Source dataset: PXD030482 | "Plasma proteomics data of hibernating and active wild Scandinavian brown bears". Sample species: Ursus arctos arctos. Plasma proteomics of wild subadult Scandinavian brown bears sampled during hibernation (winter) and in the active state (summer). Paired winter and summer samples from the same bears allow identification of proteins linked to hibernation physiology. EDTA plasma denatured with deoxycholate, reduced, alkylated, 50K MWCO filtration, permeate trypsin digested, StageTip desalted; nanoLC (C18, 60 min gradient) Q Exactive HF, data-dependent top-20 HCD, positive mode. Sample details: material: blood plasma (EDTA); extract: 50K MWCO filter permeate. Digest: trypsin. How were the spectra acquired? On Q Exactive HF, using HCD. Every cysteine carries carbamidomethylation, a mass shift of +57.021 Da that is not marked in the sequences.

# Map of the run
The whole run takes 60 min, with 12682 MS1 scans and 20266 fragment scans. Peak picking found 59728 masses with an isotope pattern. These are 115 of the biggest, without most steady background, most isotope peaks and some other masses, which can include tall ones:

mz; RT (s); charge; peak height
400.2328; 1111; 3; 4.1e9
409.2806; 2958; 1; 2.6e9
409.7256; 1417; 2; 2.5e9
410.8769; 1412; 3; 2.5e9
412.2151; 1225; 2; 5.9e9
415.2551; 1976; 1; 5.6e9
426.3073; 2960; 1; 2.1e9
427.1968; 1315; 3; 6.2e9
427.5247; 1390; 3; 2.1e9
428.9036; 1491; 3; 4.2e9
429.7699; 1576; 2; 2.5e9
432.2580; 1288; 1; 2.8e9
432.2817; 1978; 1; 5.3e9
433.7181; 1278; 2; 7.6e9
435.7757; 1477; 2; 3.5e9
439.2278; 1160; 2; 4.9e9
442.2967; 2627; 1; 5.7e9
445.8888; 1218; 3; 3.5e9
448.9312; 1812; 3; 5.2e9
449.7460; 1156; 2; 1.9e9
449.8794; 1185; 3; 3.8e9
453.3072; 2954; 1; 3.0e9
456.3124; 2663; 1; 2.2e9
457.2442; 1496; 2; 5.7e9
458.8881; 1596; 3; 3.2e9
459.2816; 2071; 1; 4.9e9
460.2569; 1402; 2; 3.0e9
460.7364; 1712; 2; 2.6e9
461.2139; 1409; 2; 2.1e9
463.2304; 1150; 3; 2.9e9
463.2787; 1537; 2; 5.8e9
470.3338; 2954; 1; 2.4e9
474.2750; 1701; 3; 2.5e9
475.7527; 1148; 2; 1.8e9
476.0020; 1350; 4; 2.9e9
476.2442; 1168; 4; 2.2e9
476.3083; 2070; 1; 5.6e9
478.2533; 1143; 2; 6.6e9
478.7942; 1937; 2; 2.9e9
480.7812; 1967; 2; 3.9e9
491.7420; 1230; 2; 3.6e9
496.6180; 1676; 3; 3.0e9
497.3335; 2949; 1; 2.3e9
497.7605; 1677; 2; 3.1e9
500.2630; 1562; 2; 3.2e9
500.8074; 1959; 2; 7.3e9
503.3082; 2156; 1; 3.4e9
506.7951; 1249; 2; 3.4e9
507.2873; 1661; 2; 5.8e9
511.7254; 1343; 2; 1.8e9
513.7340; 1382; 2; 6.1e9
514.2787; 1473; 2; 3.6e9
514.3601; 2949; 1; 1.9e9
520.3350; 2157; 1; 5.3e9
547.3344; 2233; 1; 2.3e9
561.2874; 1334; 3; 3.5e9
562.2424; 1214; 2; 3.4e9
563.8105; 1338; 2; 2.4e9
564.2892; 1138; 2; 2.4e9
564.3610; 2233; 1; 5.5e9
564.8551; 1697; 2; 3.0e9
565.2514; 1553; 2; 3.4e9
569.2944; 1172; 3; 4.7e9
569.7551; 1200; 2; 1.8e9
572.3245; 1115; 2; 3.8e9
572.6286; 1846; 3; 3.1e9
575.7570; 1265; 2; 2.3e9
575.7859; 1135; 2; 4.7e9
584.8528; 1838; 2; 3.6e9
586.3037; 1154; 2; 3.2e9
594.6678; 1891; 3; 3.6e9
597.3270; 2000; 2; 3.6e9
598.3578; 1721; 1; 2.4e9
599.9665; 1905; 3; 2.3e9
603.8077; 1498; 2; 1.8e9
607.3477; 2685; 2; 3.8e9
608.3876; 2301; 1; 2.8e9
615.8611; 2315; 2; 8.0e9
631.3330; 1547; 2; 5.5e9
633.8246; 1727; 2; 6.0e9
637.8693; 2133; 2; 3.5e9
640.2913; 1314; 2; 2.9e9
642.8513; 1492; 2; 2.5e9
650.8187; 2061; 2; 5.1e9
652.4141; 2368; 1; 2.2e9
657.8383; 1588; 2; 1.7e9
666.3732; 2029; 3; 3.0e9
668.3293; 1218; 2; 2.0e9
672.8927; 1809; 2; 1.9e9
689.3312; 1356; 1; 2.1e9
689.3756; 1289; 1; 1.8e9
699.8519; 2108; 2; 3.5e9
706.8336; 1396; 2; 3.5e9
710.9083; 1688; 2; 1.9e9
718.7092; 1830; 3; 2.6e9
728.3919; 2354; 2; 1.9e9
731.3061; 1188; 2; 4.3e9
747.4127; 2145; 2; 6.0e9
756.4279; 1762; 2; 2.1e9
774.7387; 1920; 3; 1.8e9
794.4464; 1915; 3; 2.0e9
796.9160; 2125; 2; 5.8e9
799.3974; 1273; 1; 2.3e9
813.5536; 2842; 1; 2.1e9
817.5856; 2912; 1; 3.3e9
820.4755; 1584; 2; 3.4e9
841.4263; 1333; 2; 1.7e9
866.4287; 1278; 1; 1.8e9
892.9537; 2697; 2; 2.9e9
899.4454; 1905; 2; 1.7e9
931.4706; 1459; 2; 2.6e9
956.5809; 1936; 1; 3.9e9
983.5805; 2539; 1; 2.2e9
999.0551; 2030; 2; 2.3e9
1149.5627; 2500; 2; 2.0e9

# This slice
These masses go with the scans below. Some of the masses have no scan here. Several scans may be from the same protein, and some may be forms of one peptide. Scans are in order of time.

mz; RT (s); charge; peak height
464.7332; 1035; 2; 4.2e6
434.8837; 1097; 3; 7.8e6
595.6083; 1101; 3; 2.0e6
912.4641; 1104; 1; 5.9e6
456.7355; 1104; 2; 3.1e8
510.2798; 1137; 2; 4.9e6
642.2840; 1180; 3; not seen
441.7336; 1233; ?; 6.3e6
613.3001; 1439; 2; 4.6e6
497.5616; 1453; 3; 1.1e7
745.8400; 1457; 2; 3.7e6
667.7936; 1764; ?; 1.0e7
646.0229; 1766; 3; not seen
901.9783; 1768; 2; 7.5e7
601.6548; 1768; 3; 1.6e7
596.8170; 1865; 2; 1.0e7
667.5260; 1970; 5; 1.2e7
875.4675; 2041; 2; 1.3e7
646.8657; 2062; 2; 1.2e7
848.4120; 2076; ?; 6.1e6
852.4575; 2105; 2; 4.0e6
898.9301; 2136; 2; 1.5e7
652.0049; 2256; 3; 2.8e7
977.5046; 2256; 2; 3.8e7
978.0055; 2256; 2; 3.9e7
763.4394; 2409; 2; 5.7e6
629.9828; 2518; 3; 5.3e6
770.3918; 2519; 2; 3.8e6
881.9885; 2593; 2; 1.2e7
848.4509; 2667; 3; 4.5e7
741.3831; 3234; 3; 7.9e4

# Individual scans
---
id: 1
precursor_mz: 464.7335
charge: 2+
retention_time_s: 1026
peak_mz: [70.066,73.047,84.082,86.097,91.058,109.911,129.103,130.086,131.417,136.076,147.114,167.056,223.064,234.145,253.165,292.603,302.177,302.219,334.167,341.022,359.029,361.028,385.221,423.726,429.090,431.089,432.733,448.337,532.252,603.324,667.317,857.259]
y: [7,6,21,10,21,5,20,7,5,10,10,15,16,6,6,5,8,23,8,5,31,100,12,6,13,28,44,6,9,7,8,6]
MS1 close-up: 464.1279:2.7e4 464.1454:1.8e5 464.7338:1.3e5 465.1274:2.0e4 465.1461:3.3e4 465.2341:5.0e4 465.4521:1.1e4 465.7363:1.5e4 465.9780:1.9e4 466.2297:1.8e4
Interpretation: IRDM[+15.9949]YSK
P(correct): 90%
Labelled peaks: 84.082 imm. K-NH3, 86.097 imm. L/I, 129.103 y1-H2O, 130.086 y1-NH3, 136.076 imm. Y, 147.114 y1, 234.145 y2, 253.165 b2-NH3, 385.221 b3, 432.733 parent-CH4SO²⁺, 532.252 b4

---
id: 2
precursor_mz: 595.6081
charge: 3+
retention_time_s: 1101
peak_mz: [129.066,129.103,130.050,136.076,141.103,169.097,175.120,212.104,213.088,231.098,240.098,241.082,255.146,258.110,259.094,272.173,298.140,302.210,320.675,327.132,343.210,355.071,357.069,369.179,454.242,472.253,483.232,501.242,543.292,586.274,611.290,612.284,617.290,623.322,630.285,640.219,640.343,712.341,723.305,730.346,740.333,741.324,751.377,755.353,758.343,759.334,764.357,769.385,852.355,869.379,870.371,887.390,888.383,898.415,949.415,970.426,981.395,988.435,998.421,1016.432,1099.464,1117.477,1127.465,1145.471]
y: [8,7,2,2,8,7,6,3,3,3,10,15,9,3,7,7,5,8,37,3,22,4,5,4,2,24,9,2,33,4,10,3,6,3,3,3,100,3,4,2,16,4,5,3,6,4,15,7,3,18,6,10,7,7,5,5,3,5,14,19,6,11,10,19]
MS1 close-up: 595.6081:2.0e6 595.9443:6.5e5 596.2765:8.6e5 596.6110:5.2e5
Interpretation: EQSRQEEEEPAEAPR
P(correct): 99%
Labelled peaks: 141.103 int PA-CO, 169.097 int PA, 175.120 y1, 231.098 int EE-CO, 240.098 b2-H2O, 241.082 b2-NH3, 255.146 y2-NH3, 258.110 b2, 259.094 int EE, 272.173 y2, 298.140 int EPA, 320.675 y6²⁺, 327.132 b3-H2O, 343.210 y3, 369.179 int PAEA, 454.242 y4-H2O, 472.253 y4, 483.232 b4-H2O, 501.242 b4, 543.292 y5, 611.290 b5-H2O, 612.284 b5-NH3, 623.322 y6-NH3, 640.343 y6, 730.346 a6, 740.333 b6-H2O, 741.324 b6-NH3, 751.377 y7-H2O, 755.353 y13-H2O²⁺, 758.343 b6, 764.357 y13²⁺, 769.385 y7, 869.379 b7-H2O, 870.371 b7-NH3, 887.390 b7, 988.435 a8, 998.421 b8-H2O, 1016.432 b8, 1117.477 a9, 1127.465 b9-H2O, 1145.471 b9

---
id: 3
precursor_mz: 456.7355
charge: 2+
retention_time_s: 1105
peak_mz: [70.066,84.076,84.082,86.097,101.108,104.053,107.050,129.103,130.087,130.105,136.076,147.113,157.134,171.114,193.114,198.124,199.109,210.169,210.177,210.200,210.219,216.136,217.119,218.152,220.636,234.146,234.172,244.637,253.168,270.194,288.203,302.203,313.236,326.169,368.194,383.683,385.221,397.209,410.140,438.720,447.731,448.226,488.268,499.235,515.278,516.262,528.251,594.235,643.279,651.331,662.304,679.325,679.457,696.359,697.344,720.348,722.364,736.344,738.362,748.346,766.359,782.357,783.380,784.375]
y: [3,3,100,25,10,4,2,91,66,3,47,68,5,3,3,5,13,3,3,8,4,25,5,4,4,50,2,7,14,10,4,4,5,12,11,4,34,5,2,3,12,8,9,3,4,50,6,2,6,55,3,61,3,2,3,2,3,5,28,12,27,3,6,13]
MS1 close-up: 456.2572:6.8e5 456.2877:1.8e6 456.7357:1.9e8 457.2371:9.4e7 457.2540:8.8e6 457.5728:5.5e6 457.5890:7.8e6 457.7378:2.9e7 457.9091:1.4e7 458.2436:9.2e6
Compared with scan 1, this peptide measures about 16.00 Da lighter. Recurring here: scan 1's b3, y1 and y2. Moved by the same mass: scan 1's b4 to 516.262.
Interpretation: IRDMYSK
P(correct): 99%
Labelled peaks: 84.082 imm. K-NH3, 86.097 imm. L/I, 101.108 imm. K, 104.053 imm. M, 129.103 y1-H2O, 130.087 y1-NH3, 130.105 y1-H2O 13C, 136.076 imm. Y, 147.113 y1, 216.136 y2-H2O, 217.119 y2-NH3, 234.146 y2, 253.168 b2-NH3, 270.194 b2, 368.194 b3-NH3, 383.683 b6²⁺, 385.221 b3, 397.209 y3, 410.140 int DMY, 447.731 parent-H2O²⁺, 448.226 parent-NH3²⁺, 488.268 a4, 499.235 b4-NH3, 516.262 b4, 528.251 y4, 643.279 y5, 651.331 a5, 662.304 b5-NH3, 679.325 b5, 738.362 a6, 748.346 b6-H2O, 766.359 b6, 782.357 y6-NH3

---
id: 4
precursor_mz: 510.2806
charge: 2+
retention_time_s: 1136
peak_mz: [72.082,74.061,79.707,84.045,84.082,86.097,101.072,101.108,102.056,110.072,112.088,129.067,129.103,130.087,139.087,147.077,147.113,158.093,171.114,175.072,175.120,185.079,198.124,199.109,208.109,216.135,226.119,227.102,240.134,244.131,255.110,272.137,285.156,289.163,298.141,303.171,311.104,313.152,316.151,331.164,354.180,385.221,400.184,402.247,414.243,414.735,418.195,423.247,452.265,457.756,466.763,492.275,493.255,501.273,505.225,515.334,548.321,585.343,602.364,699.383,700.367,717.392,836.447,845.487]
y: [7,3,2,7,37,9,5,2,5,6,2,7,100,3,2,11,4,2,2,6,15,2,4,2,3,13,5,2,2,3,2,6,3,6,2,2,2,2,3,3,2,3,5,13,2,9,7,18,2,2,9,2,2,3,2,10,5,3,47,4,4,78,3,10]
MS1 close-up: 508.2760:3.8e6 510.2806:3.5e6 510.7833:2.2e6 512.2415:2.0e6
Interpretation: SSKDSLLNR
P(correct): 99%
Labelled peaks: 84.082 imm. K-NH3, 86.097 imm. L/I, 101.108 imm. K, 112.088 imm. R-NH3, 147.077 a2, 158.093 y1-NH3, 175.072 b2, 175.120 y1, 198.124 int SK-H2O, 216.135 int SK, 244.131 int KD, 272.137 y2-NH3, 285.156 b3-H2O, 289.163 y2, 298.141 int DSL-H2O, 303.171 b3, 313.152 int SKD-H2O, 316.151 int DSL, 331.164 int SKD, 385.221 y3-NH3, 400.184 b4-H2O, 402.247 y3, 414.243 y7-H2O²⁺, 414.735 y7-NH3²⁺, 418.195 b4, 423.247 y7²⁺, 457.756 y8-H2O²⁺, 466.763 y8²⁺, 501.273 parent-H2O²⁺, 505.225 b5, 515.334 y4, 585.343 y5-NH3, 602.364 y5, 699.383 y6-H2O, 700.367 y6-NH3, 717.392 y6, 845.487 y7

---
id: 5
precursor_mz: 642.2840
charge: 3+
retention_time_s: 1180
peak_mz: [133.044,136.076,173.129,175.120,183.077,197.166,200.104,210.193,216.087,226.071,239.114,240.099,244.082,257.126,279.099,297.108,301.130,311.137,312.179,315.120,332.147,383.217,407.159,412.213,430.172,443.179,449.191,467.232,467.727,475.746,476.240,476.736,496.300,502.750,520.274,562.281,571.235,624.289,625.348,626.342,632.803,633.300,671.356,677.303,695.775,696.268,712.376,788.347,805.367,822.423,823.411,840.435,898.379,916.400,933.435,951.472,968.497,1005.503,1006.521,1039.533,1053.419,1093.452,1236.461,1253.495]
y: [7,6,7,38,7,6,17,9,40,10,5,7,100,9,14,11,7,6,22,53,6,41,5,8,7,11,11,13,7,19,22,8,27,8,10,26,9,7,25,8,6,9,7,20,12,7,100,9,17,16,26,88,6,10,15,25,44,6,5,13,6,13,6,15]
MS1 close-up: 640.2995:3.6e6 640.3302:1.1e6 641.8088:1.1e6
Interpretation: KLEYHCCQQDLCNR picked at isotope +1
P(correct): 99%
Labelled peaks: 133.044 imm. C(cam), 136.076 imm. Y, 175.120 y1, 449.191 y3, 562.281 y4, 671.356 b5, 677.303 y5, 695.775 y10²⁺, 788.347 y6-NH3, 805.367 y6, 898.379 y13²⁺, 916.400 y7-NH3, 933.435 y7, 1093.452 y8, 1236.461 y9-NH3, 1253.495 y9

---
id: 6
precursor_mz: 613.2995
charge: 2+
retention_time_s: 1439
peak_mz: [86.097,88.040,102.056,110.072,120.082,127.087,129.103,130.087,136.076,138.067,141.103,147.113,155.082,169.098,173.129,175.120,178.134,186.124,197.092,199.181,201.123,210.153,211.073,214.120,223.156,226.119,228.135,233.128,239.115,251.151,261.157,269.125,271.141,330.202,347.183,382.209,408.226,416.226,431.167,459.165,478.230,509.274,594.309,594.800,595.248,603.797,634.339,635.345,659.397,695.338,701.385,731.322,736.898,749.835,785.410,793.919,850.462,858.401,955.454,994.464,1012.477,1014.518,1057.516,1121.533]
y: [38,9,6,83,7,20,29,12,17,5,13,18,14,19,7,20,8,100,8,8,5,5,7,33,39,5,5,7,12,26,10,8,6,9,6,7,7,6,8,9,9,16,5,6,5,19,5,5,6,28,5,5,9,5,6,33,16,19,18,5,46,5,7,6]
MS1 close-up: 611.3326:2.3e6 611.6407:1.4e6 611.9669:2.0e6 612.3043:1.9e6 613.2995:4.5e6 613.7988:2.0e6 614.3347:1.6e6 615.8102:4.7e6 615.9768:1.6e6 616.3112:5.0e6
Interpretation: NVGPYGETFNK
P(correct): 99%
Labelled peaks: 102.056 imm. E, 120.082 imm. F, 129.103 y1-H2O, 130.087 y1-NH3, 136.076 imm. Y, 147.113 y1, 186.124 a2, 197.092 b2-NH3, 214.120 b2, 261.157 y2, 271.141 b3, 408.226 y3, 478.230 y8²⁺, 509.274 y4, 695.338 y6, 858.401 y7, 955.454 y8, 994.464 y9-H2O, 1012.477 y9

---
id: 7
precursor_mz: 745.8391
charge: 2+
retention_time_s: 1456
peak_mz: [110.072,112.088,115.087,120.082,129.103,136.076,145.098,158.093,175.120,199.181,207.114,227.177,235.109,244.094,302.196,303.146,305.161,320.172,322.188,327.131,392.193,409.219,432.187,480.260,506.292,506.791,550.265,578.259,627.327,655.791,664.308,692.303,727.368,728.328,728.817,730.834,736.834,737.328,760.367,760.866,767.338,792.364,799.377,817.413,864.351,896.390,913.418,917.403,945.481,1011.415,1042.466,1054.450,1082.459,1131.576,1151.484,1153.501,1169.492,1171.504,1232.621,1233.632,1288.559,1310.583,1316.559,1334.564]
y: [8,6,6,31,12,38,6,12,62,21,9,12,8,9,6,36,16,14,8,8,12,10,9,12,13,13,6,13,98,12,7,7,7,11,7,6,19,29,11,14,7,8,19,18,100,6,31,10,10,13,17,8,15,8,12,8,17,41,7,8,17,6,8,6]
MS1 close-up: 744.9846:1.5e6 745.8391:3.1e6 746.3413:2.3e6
Interpretation: YREENGDFASFR
P(correct): 99%
Labelled peaks: 112.088 imm. R-NH3, 120.082 imm. F, 136.076 imm. Y, 158.093 y1-NH3, 175.120 y1, 207.114 int SF-CO, 235.109 int SF, 244.094 int EN, 303.146 b2-NH3, 305.161 y2-NH3, 320.172 b2, 322.188 y2, 392.193 y3-NH3, 409.219 y3, 432.187 b3-NH3, 480.260 y4, 550.265 a4, 578.259 b4, 627.327 y5, 655.791 y11-NH3²⁺, 664.308 y11²⁺, 692.303 b5, 736.834 parent-H2O²⁺, 737.328 parent-NH3²⁺, 799.377 y7, 864.351 b7, 896.390 y8-NH3, 913.418 y8, 1011.415 b8, 1042.466 y9, 1082.459 b9, 1151.484 b10-H2O, 1153.501 y10-H2O, 1169.492 b10, 1171.504 y10, 1288.559 a11, 1310.583 y11-NH3, 1316.559 b11

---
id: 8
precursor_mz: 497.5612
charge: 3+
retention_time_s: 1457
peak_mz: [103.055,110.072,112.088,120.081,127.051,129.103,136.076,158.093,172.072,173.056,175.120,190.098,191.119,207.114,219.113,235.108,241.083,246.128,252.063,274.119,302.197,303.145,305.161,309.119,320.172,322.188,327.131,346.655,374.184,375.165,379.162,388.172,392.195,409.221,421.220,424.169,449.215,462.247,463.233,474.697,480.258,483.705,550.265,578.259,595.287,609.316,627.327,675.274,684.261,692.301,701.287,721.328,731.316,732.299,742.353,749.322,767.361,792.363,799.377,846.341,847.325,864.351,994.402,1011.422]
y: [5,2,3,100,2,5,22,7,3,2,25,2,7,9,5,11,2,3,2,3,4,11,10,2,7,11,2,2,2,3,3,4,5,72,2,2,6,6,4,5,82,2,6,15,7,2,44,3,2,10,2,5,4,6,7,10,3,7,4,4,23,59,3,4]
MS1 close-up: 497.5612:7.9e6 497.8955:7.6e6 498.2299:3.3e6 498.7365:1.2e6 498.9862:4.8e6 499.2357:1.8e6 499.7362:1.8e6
The same neutral mass as scan 7, at another charge and at about the same time. Shared peaks include that scan's b7, b8, y1, y2, y3, y4, y5 and y7.
Interpretation: YREENGDFASFR
P(correct): 99%
Labelled peaks: 112.088 imm. R-NH3, 120.081 imm. F, 136.076 imm. Y, 158.093 y1-NH3, 172.072 int NG, 173.056 int GD, 175.120 y1, 191.119 int FA-CO, 207.114 int SF-CO, 219.113 int FA, 235.108 int SF, 303.145 b2-NH3, 305.161 y2-NH3, 320.172 b2, 322.188 y2, 346.655 b5²⁺, 375.165 b6²⁺, 392.195 y3-NH3, 409.221 y3, 421.220 a3, 424.169 b7-NH3²⁺, 449.215 b3, 462.247 y4-H2O, 463.233 y4-NH3, 480.258 y4, 550.265 a4, 578.259 b4, 609.316 y5-H2O, 627.327 y5, 675.274 b5-NH3, 692.301 b5, 721.328 a6, 731.316 b6-H2O, 732.299 b6-NH3, 742.353 y6, 749.322 b6, 799.377 y7, 846.341 b7-H2O, 847.325 b7-NH3, 864.351 b7, 994.402 b8-NH3, 1011.422 b8

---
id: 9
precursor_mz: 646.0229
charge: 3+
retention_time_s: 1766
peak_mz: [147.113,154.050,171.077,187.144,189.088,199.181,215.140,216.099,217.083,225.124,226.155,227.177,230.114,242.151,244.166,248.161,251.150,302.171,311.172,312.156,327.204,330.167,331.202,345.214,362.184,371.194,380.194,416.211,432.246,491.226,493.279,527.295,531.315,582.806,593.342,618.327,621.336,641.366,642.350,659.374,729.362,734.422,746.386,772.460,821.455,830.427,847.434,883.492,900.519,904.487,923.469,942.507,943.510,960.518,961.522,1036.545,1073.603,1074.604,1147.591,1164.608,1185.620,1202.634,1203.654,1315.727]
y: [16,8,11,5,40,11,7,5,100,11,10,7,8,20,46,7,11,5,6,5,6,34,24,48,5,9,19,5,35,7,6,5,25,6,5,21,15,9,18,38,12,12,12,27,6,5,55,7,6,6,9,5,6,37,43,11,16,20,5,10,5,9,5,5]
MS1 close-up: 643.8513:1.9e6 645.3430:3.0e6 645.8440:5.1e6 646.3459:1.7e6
Interpretation: LQELHLSTNQLQSLSPK
P(correct): 99%
Labelled peaks: 147.113 y1, 225.124 b2-NH3, 226.155 y2-H2O, 242.151 b2, 244.166 y2, 302.171 b5-H2O²⁺, 311.172 b5²⁺, 331.202 y3, 362.184 int ELH-H2O, 371.194 b3, 380.194 int ELH, 493.279 int ELHL, 531.315 y5, 582.806 b10²⁺, 593.342 a5, 621.336 b5, 641.366 y6-H2O, 642.350 y6-NH3, 659.374 y6, 734.422 b6, 772.460 y7, 821.455 b7, 883.492 y8-NH3, 900.519 y8, 904.487 b8-H2O, 1036.545 b9, 1164.608 b10, 1185.620 y11-NH3, 1202.634 y11, 1315.727 y12

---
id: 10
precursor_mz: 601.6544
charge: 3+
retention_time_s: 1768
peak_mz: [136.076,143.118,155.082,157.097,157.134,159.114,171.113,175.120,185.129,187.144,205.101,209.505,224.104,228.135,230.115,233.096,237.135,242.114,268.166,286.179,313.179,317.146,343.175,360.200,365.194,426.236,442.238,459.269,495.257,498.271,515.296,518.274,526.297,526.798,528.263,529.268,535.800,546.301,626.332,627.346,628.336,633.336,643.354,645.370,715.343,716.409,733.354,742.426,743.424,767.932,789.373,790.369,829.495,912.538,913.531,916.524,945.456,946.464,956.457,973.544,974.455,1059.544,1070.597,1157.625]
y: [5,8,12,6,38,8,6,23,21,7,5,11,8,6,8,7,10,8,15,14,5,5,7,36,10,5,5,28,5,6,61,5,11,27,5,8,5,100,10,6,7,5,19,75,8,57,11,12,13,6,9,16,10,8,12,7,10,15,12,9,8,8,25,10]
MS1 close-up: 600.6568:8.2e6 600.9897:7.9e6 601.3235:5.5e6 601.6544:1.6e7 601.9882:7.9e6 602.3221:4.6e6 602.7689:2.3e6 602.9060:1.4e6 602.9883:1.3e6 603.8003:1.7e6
Interpretation: AITMTQSPGSLAVSVGQR
P(correct): 99%
Labelled peaks: 143.118 int AV-CO, 155.082 int PG, 157.097 int VG, 157.134 a2, 171.113 int AV, 175.120 y1, 185.129 b2, 205.101 int TM-CO, 224.104 int SPG-H2O, 230.115 int TQ, 233.096 int TM, 242.114 int SPG, 268.166 b3-H2O, 286.179 b3, 317.146 int TQS, 343.175 y3-NH3, 360.200 y3, 426.236 int PGSLA, 442.238 y4-NH3, 459.269 y4, 526.798 y11-H2O²⁺, 529.268 y5-NH3, 535.800 y11²⁺, 546.301 y5, 628.336 y6-NH3, 643.354 y13²⁺, 645.370 y6, 715.343 b7-H2O, 716.409 y7, 733.354 b7, 829.495 y8, 916.524 y9, 946.464 a10, 956.457 b10-H2O, 973.544 y10, 974.455 b10, 1070.597 y11, 1157.625 y12

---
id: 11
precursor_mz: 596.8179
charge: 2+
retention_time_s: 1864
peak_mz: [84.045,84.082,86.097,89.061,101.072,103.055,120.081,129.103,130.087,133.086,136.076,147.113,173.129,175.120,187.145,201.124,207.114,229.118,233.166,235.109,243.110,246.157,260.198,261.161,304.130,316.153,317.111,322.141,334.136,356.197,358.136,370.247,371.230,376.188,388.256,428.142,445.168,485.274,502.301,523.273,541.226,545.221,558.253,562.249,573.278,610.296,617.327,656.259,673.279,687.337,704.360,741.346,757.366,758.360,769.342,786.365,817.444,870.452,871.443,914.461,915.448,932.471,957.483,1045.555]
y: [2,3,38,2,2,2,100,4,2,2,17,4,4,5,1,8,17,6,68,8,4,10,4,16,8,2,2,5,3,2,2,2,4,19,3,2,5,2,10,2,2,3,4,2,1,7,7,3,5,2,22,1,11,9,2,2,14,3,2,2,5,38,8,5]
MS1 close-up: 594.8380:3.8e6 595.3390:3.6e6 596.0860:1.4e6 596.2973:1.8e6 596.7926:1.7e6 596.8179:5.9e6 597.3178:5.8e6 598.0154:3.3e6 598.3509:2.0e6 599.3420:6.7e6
Interpretation: FLDLSDNQLK
P(correct): 99%
Labelled peaks: 84.045 imm. Q-NH3, 84.082 imm. K-NH3, 86.097 imm. L/I, 101.072 imm. Q, 120.081 imm. F, 129.103 y1-H2O, 130.087 y1-NH3, 147.113 y1, 173.129 int LS-CO, 201.124 int LS, 229.118 int LD, 233.166 a2, 243.110 int NQ, 260.198 y2, 261.161 b2, 316.153 int DLS, 317.111 int SDN, 356.197 int NQL, 358.136 int DNQ, 370.247 y3-H2O, 371.230 y3-NH3, 376.188 b3, 388.256 y3, 445.168 int SDNQ, 485.274 y4-NH3, 502.301 y4, 617.327 y5, 687.337 y6-NH3, 704.360 y6, 817.444 y7, 914.461 y8-H2O, 915.448 y8-NH3, 932.471 y8, 1045.555 y9
Further peaks fit a co-eluting peptide: AYSLFSYNAR/2 at m/z 596.30, with 175.120 y1, 235.109 b2, 246.157 y2, 322.141 b3, 610.296 y5, 757.366 y6, 870.452 y7, 957.483 y8

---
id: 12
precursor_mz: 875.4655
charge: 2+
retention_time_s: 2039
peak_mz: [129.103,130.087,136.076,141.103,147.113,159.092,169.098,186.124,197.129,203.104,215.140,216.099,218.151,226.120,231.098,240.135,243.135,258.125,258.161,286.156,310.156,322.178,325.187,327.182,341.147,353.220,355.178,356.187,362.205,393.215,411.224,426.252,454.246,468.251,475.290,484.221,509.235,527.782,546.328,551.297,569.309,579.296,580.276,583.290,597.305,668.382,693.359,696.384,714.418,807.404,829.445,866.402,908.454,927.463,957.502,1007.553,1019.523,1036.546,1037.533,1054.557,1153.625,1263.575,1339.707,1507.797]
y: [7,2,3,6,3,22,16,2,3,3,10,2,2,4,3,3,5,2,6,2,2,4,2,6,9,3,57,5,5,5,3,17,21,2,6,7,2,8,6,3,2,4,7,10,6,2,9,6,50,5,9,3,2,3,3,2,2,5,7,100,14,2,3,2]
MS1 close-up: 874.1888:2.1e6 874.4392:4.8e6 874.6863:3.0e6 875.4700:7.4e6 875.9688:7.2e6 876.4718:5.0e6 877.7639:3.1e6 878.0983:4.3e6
Interpretation: EIPAWVPQDPAALNTK
P(correct): 99%
Labelled peaks: 129.103 y1-H2O, 130.087 y1-NH3, 141.103 int PA-CO, 147.113 y1, 159.092 imm. W, 169.098 int PA, 197.129 int VP, 215.140 a2, 216.099 int NT, 226.120 int PQ, 240.135 int PAA, 243.135 b2, 258.125 int AW, 258.161 int WV-CO, 286.156 int WV, 322.178 b3-H2O, 325.187 int VPQ, 341.147 int PQD, 353.220 int PAAL, 355.178 int PAW, 362.205 y3, 393.215 b4-H2O, 411.224 b4, 454.246 int PAWV, 475.290 y4, 509.235 int PQDPA, 527.782 y10²⁺, 546.328 y5, 551.297 int PAWVP, 569.309 a5, 579.296 b5-H2O, 580.276 int PQDPAA, 597.305 b5, 714.418 y7, 829.445 y8, 957.502 y9, 1036.546 y10-H2O, 1037.533 y10-NH3, 1054.557 y10, 1153.625 y11, 1339.707 y12, 1507.797 y14

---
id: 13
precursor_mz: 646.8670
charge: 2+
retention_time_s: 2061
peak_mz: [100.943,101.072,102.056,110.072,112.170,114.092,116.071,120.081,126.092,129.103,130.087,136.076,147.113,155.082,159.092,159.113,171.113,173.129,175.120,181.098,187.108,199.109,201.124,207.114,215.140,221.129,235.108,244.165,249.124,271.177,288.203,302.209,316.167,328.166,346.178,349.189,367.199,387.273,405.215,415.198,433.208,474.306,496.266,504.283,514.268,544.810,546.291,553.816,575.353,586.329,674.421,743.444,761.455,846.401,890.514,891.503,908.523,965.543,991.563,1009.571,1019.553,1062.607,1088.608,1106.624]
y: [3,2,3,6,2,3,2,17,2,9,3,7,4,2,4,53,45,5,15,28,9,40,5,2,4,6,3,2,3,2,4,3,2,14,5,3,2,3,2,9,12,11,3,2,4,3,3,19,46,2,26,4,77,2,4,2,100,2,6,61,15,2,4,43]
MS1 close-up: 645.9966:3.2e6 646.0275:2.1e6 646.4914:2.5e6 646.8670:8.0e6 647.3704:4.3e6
Interpretation: SVPTFSVTSVLR
P(correct): 99%
Labelled peaks: 120.081 imm. F, 159.113 a2, 171.113 int PT-CO, 173.129 int VT-CO, 175.120 y1, 181.098 int PT-H2O, 187.108 b2, 199.109 int PT, 201.124 int VT, 207.114 int FS-CO, 221.129 int TF-CO, 235.108 int FS, 249.124 int TF, 271.177 y2-NH3, 288.203 y2, 328.166 int PTF-H2O, 346.178 int PTF, 367.199 b4-H2O, 387.273 y3, 433.208 int PTFS, 474.306 y4, 514.268 b5-H2O, 544.810 y10-H2O²⁺, 553.816 y10²⁺, 575.353 y5, 674.421 y6, 743.444 y7-H2O, 761.455 y7, 890.514 y8-H2O, 891.503 y8-NH3, 908.523 y8, 991.563 y9-H2O, 1009.571 y9, 1088.608 y10-H2O, 1106.624 y10

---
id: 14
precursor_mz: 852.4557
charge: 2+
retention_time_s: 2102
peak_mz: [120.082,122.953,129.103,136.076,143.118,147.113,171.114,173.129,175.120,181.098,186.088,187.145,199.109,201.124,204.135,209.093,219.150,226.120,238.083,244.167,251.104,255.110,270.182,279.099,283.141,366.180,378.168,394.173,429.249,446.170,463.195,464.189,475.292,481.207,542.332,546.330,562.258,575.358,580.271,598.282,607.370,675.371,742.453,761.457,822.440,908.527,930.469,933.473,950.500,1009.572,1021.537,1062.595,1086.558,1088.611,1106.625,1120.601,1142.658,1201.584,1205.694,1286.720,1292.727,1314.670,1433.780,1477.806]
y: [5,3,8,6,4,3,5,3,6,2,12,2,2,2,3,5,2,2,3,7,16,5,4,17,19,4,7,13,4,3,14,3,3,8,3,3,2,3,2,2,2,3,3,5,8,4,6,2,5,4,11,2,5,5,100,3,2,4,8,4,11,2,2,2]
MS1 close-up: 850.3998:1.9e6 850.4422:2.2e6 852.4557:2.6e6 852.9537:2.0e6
Relative to scan 13, the neutral mass is about 411.18 Da heavier. The peaks in common include that scan's y1, y5, y7, y8, y9 and y10. Shifted by that mass: that scan's b2 to 598.282 (b6 here).
Interpretation: EPGQSVPTFSVTSVLR
P(correct): 99%
Labelled peaks: 120.082 imm. F, 173.129 int VT-CO, 175.120 y1, 186.088 int GQ, 199.109 a2, 201.124 int VT, 209.093 b2-H2O, 283.141 int PGQ, 394.173 b4-H2O, 481.207 b5-H2O, 575.358 y5, 580.271 b6-H2O, 598.282 b6, 761.457 y7, 908.527 y8, 1009.572 y9, 1088.611 y10-H2O, 1106.625 y10, 1205.694 y11, 1292.727 y12, 1477.806 y14

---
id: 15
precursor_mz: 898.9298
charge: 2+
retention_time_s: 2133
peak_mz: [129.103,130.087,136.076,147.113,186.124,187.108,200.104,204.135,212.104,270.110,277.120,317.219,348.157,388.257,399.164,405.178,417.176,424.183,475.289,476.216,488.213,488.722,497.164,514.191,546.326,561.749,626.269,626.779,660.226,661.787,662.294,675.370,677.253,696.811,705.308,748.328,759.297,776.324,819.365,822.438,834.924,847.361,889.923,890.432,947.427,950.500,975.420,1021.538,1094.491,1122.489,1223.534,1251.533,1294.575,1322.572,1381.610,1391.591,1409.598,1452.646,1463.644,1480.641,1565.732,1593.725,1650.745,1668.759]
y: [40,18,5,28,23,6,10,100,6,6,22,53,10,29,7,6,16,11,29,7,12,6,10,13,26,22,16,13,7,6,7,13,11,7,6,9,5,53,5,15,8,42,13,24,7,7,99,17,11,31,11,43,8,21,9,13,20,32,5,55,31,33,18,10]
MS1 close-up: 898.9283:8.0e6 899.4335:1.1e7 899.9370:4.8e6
Interpretation: none found

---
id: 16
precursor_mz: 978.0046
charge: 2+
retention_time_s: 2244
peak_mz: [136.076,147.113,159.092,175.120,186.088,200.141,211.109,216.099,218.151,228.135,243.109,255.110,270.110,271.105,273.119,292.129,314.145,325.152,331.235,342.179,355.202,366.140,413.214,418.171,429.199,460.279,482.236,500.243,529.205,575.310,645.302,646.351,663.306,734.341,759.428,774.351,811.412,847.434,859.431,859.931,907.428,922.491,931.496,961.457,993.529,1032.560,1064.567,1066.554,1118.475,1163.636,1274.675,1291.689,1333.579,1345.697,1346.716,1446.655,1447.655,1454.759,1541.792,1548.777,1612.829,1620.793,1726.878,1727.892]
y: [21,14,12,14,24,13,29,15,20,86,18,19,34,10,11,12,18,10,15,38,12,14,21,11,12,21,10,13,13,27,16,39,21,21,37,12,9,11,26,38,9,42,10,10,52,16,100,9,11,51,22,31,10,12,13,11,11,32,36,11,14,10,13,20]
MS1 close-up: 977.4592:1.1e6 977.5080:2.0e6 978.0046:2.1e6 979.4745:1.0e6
Interpretation: RSGGSRAHLAVAGAANM[+15.9949]SPK picked at isotope +1
P(correct): 45%
Labelled peaks: 147.113 y1, 228.135 int VAG, 314.145 int GAAN, 645.302 y6-H2O, 646.351 b14²⁺, 663.306 y6, 734.341 y7, 774.351 y8-NH3, 847.434 y18-NH3²⁺, 922.491 b9, 993.529 b10, 1163.636 b12, 1274.675 b14-NH3, 1291.689 b14, 1345.697 b15-NH3

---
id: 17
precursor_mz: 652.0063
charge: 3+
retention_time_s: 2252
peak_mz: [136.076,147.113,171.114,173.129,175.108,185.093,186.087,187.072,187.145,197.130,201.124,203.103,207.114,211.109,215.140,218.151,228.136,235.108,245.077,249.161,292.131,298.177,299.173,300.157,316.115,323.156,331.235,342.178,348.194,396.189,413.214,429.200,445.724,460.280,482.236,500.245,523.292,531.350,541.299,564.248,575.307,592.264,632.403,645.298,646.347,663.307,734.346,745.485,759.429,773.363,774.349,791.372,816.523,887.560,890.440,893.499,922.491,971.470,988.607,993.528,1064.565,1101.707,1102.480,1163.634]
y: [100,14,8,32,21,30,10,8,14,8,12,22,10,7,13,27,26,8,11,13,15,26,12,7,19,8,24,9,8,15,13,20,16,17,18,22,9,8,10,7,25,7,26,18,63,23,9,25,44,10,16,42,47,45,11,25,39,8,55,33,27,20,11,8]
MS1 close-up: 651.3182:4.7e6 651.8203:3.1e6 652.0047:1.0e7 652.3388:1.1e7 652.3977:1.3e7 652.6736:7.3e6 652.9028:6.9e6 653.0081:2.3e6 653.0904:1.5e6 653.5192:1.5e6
Interpretation: RSGGSRAHLAVAGAANM[+15.9949]SPK
P(correct): 85%
Labelled peaks: 147.113 y1, 323.156 y6-H2O²⁺, 396.189 y8²⁺, 592.264 y5, 645.298 y6-H2O, 646.347 b14²⁺, 663.307 y6, 734.346 y7, 773.363 y8-H2O, 774.349 y8-NH3, 791.372 y8, 890.440 y19-H2O²⁺, 922.491 b9, 993.528 b10, 1163.634 b12

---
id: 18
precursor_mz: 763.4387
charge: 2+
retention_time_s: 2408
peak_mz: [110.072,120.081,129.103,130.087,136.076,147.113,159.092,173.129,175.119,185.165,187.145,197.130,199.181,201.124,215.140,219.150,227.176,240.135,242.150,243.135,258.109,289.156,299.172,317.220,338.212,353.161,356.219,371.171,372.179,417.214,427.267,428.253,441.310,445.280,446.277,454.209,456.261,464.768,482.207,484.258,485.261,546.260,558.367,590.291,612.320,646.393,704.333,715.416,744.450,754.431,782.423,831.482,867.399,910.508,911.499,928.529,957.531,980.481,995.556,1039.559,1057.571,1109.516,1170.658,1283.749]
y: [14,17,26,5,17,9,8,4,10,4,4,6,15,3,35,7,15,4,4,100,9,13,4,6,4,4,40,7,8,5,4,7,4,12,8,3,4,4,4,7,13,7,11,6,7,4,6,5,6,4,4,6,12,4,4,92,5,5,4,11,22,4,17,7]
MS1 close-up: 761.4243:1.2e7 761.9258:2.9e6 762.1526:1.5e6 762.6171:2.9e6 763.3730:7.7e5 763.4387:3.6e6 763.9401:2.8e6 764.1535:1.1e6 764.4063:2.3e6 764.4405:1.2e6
Interpretation: LEILEPSWLQGLK
P(correct): 99%
Labelled peaks: 129.103 y1-H2O, 130.087 y1-NH3, 147.113 y1, 159.092 imm. W, 199.181 int IL-CO, 215.140 a2, 227.176 int IL, 242.150 int LQ, 243.135 b2, 299.172 int LQG, 317.220 y3, 338.212 b3-H2O, 353.161 int PSW-H2O, 356.219 b3, 371.171 int PSW, 427.267 y4-H2O, 428.253 y4-NH3, 445.280 y4, 464.768 y8²⁺, 484.258 int PSWL, 485.261 int EILE, 558.367 y5, 612.320 int PSWLQ, 744.450 y6, 754.431 parent-H2O²⁺, 831.482 y7, 911.499 y8-NH3, 928.529 y8, 1039.559 y9-H2O, 1057.571 y9, 1170.658 y10, 1283.749 y11

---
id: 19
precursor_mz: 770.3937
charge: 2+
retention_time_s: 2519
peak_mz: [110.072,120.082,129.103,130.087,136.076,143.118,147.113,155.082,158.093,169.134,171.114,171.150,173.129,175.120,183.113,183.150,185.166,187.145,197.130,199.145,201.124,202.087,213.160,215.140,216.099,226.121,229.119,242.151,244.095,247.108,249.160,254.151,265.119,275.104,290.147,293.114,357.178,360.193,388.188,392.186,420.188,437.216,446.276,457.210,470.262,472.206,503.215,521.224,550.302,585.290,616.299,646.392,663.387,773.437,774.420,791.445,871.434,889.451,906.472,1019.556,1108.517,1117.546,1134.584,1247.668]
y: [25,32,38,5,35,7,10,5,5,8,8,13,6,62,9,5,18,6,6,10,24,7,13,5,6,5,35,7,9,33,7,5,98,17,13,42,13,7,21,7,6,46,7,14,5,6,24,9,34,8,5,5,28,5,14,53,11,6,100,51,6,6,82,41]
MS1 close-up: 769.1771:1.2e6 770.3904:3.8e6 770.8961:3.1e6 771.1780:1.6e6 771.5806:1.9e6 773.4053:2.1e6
Interpretation: EYLDIDQLIFDR
P(correct): 99%
Labelled peaks: 120.082 imm. F, 136.076 imm. Y, 158.093 y1-NH3, 175.120 y1, 201.124 int LD-CO, 216.099 int DQ-CO, 229.119 int LD, 242.151 int QL, 244.095 int DQ, 265.119 a2, 275.104 b2-H2O, 290.147 y2, 293.114 b2, 357.178 int IDQ, 388.188 b3-H2O, 392.186 int YLD, 420.188 y3-NH3, 437.216 y3, 470.262 int IDQL, 472.206 int DIDQ, 503.215 b4-H2O, 521.224 b4, 550.302 y4, 616.299 b5-H2O, 663.387 y5, 773.437 y6-H2O, 774.420 y6-NH3, 791.445 y6, 889.451 y7-NH3, 906.472 y7, 1019.556 y8, 1134.584 y9, 1247.668 y10

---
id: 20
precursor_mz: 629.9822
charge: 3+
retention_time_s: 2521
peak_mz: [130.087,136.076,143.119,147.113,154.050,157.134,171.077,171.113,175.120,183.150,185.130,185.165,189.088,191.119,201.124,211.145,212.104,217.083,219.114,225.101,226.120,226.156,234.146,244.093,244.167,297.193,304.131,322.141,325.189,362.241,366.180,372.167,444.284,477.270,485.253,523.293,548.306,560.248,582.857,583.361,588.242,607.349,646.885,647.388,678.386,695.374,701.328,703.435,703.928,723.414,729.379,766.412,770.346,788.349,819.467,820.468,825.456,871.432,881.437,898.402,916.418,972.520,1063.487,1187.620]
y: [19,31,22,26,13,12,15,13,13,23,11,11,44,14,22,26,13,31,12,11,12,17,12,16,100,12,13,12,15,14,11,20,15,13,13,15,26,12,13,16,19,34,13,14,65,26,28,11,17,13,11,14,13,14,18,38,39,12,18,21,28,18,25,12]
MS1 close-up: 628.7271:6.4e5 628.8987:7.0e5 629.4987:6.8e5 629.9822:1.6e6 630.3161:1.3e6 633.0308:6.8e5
Interpretation: SEFSHISQFFAYSLPK
P(correct): 99%
Labelled peaks: 130.087 y1-NH3, 136.076 imm. Y, 147.113 y1, 183.150 int LP-CO, 189.088 a2, 191.119 int FA-CO, 201.124 int IS, 211.145 int LP, 217.083 b2, 219.114 int FA, 225.101 int SH, 226.156 y2-H2O, 244.167 y2, 304.131 int AYS-H2O, 322.141 int AYS, 366.180 int FFA, 372.167 int FSH, 444.284 y4, 485.253 int FSHI, 560.248 a5, 588.242 b5, 607.349 y5, 678.386 y6, 701.328 b6, 770.346 b7-H2O, 825.456 y7, 898.402 b8-H2O, 916.418 b8, 972.520 y8, 1063.487 b9, 1187.620 y10

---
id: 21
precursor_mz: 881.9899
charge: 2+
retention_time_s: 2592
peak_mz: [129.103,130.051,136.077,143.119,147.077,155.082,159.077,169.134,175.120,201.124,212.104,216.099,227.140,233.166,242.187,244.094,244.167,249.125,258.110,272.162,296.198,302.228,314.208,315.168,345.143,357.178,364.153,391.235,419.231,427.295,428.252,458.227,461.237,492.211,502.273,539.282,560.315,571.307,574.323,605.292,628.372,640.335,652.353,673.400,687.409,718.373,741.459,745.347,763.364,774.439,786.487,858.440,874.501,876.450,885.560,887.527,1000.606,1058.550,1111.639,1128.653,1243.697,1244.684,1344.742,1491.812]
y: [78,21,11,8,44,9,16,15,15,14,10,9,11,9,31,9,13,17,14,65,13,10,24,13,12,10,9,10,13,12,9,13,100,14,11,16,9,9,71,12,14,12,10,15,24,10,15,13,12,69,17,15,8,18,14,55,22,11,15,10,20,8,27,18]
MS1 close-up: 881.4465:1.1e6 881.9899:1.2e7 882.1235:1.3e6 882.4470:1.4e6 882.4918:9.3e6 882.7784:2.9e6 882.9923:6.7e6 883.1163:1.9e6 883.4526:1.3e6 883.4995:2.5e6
Interpretation: TGIFTDQLLSILKGEQ
P(correct): 99%
Labelled peaks: 130.051 y1-NH3, 147.077 y1, 159.077 b2, 201.124 int LS, 216.099 int DQ-CO, 242.187 int LK, 244.094 int DQ, 244.167 a3, 249.125 int FT, 258.110 y2-H2O, 272.162 b3, 296.198 int LLS-H2O, 314.208 int LLS, 315.168 int KGE, 345.143 int TDQ, 357.178 int DQL, 364.153 int FTD, 391.235 a4, 419.231 b4, 427.295 int LLSI, 428.252 int LKGE, 458.227 int TDQL, 461.237 y4, 492.211 int FTDQ, 502.273 b5-H2O, 574.323 y5, 687.409 y6, 763.364 b7, 774.439 y7, 858.440 b8-H2O, 876.450 b8, 887.527 y8, 1000.606 y9, 1058.550 b10-H2O, 1111.639 y10-NH3, 1243.697 y11, 1344.742 y12, 1491.812 y13

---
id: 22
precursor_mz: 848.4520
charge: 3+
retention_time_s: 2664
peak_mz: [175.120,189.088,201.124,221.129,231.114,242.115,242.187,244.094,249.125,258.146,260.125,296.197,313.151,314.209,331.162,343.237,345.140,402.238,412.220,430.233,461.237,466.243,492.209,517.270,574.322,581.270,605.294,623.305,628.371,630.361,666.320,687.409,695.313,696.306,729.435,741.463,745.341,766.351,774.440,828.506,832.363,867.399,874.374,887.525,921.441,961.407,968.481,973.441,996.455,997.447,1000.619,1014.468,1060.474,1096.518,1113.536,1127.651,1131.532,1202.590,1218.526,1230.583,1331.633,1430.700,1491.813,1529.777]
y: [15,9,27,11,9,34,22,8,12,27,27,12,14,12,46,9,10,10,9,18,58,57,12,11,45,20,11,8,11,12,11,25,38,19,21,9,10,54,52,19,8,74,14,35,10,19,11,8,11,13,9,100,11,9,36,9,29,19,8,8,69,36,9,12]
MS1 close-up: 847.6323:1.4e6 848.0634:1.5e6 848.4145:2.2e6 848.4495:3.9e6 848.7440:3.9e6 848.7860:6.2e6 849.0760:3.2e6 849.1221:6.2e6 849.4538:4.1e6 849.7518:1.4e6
Compared with scan 21, this peptide measures about 780.37 Da heavier. The peaks in common include that scan's y4, y5, y6, y7, y8, y9 and y13.
Interpretation: STAAVSTYTGIFTDQLLSILKGEQ
P(correct): 99%
Labelled peaks: 189.088 b2, 242.115 b3-H2O, 260.125 b3, 296.197 int LLS-H2O, 313.151 b4-H2O, 314.209 int LLS, 331.162 b4, 345.140 int TDQ, 402.238 a5, 412.220 b5-H2O, 430.233 b5, 461.237 y4, 492.209 int FTDQ, 517.270 b6, 574.322 y5, 687.409 y6, 774.440 y7, 887.525 y8, 921.441 b10-H2O, 1000.619 y9, 1491.813 y13
Further peaks fit a co-eluting peptide: SLGISPFHEYAEVVFTANDSGFR/3 at m/z 848.41, with 175.120 y1, 201.124 b2, 258.146 b3, 466.243 y4, 581.270 y5, 695.313 y6, 766.351 y7, 867.399 y8, 1014.468 y9, 1113.536 y10, 1202.590 b11, 1331.633 b12, 1430.700 b13, 1529.777 b14

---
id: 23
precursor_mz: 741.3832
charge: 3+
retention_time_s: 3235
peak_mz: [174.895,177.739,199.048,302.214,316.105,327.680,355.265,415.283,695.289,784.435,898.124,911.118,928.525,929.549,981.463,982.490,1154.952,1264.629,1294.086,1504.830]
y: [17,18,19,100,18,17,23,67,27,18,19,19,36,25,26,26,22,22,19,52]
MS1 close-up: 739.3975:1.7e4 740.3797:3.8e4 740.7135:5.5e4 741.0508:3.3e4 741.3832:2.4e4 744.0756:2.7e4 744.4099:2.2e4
Interpretation: unassigned

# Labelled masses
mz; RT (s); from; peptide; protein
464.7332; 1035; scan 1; IRDM[+15.9949]YSK; APOC2
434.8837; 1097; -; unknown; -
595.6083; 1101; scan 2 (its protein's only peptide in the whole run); EQSRQEEEEPAEAPR; CHGA (rests on one peptide)
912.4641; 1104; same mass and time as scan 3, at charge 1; IRDMYSK; APOC2
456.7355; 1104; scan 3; IRDMYSK; APOC2
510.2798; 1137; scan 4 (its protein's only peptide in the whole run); SSKDSLLNR; APOC4 (rests on one peptide)
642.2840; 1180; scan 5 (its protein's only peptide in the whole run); KLEYHCCQQDLCNR picked at isotope +1; CD59 (rests on one peptide)
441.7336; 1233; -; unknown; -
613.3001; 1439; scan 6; NVGPYGETFNK; APOA4
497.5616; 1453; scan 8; YREENGDFASFR; HRG
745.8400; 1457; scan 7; YREENGDFASFR; HRG
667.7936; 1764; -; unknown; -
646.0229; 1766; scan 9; LQELHLSTNQLQSLSPK; LRG1
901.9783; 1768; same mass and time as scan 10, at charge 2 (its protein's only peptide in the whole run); AITMTQSPGSLAVSVGQR; Ig-like domain-containing protein (A0A452TS32) (rests on one peptide)
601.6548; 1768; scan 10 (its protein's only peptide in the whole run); AITMTQSPGSLAVSVGQR; Ig-like domain-containing protein (A0A452TS32) (rests on one peptide)
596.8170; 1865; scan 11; FLDLSDNQLK; LRG1
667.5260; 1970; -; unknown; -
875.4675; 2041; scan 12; EIPAWVPQDPAALNTK; AZGP1
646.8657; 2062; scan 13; SVPTFSVTSVLR; Ig-like domain-containing protein (A0A452QNL4)
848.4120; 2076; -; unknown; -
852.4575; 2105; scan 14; EPGQSVPTFSVTSVLR; Ig-like domain-containing protein (A0A452QNL4)
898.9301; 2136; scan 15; unknown; -
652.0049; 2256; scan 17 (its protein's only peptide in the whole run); RSGGSRAHLAVAGAANM[+15.9949]SPK; FAM71A (rests on one peptide)
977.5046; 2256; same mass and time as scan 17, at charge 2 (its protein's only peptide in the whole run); RSGGSRAHLAVAGAANM[+15.9949]SPK; FAM71A (rests on one peptide)
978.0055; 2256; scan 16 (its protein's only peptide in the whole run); RSGGSRAHLAVAGAANM[+15.9949]SPK picked at isotope +1 (only a guess); FAM71A, if the peptide is right (rests on one peptide)
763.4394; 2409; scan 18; LEILEPSWLQGLK; LRG1
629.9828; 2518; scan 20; SEFSHISQFFAYSLPK; HRG
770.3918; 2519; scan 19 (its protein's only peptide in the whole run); EYLDIDQLIFDR; AOC3 (rests on one peptide)
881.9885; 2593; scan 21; TGIFTDQLLSILKGEQ; APOC2
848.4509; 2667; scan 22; STAAVSTYTGIFTDQLLSILKGEQ; APOC2
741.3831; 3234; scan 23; unknown; -

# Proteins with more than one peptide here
- Scans 1, 3, 21 and 22: 3 peptides of Apolipoprotein C-II (APOC2, A0A452QJS6, Ursus americanus). These scans cover residues 70-100 of its 100 residues.
- Scans 7, 8 and 20: 2 peptides of Histidine-rich glycoprotein (HRG, A0A452RLF2, Ursus americanus). These scans cover residues 168-179 and 542-557 of its 557 residues.
- Scans 9, 11 and 18: 3 peptides of Leucine rich alpha-2-glycoprotein 1 (LRG1, A0A452RY42, Ursus americanus). These scans cover residues 101-117, 159-171 and 199-208 of its 354 residues.
- Scans 13 and 14: 2 peptides of Ig-like domain-containing protein (A0A452QNL4, Ursus americanus). These scans cover residues 436-451 of its 505 residues.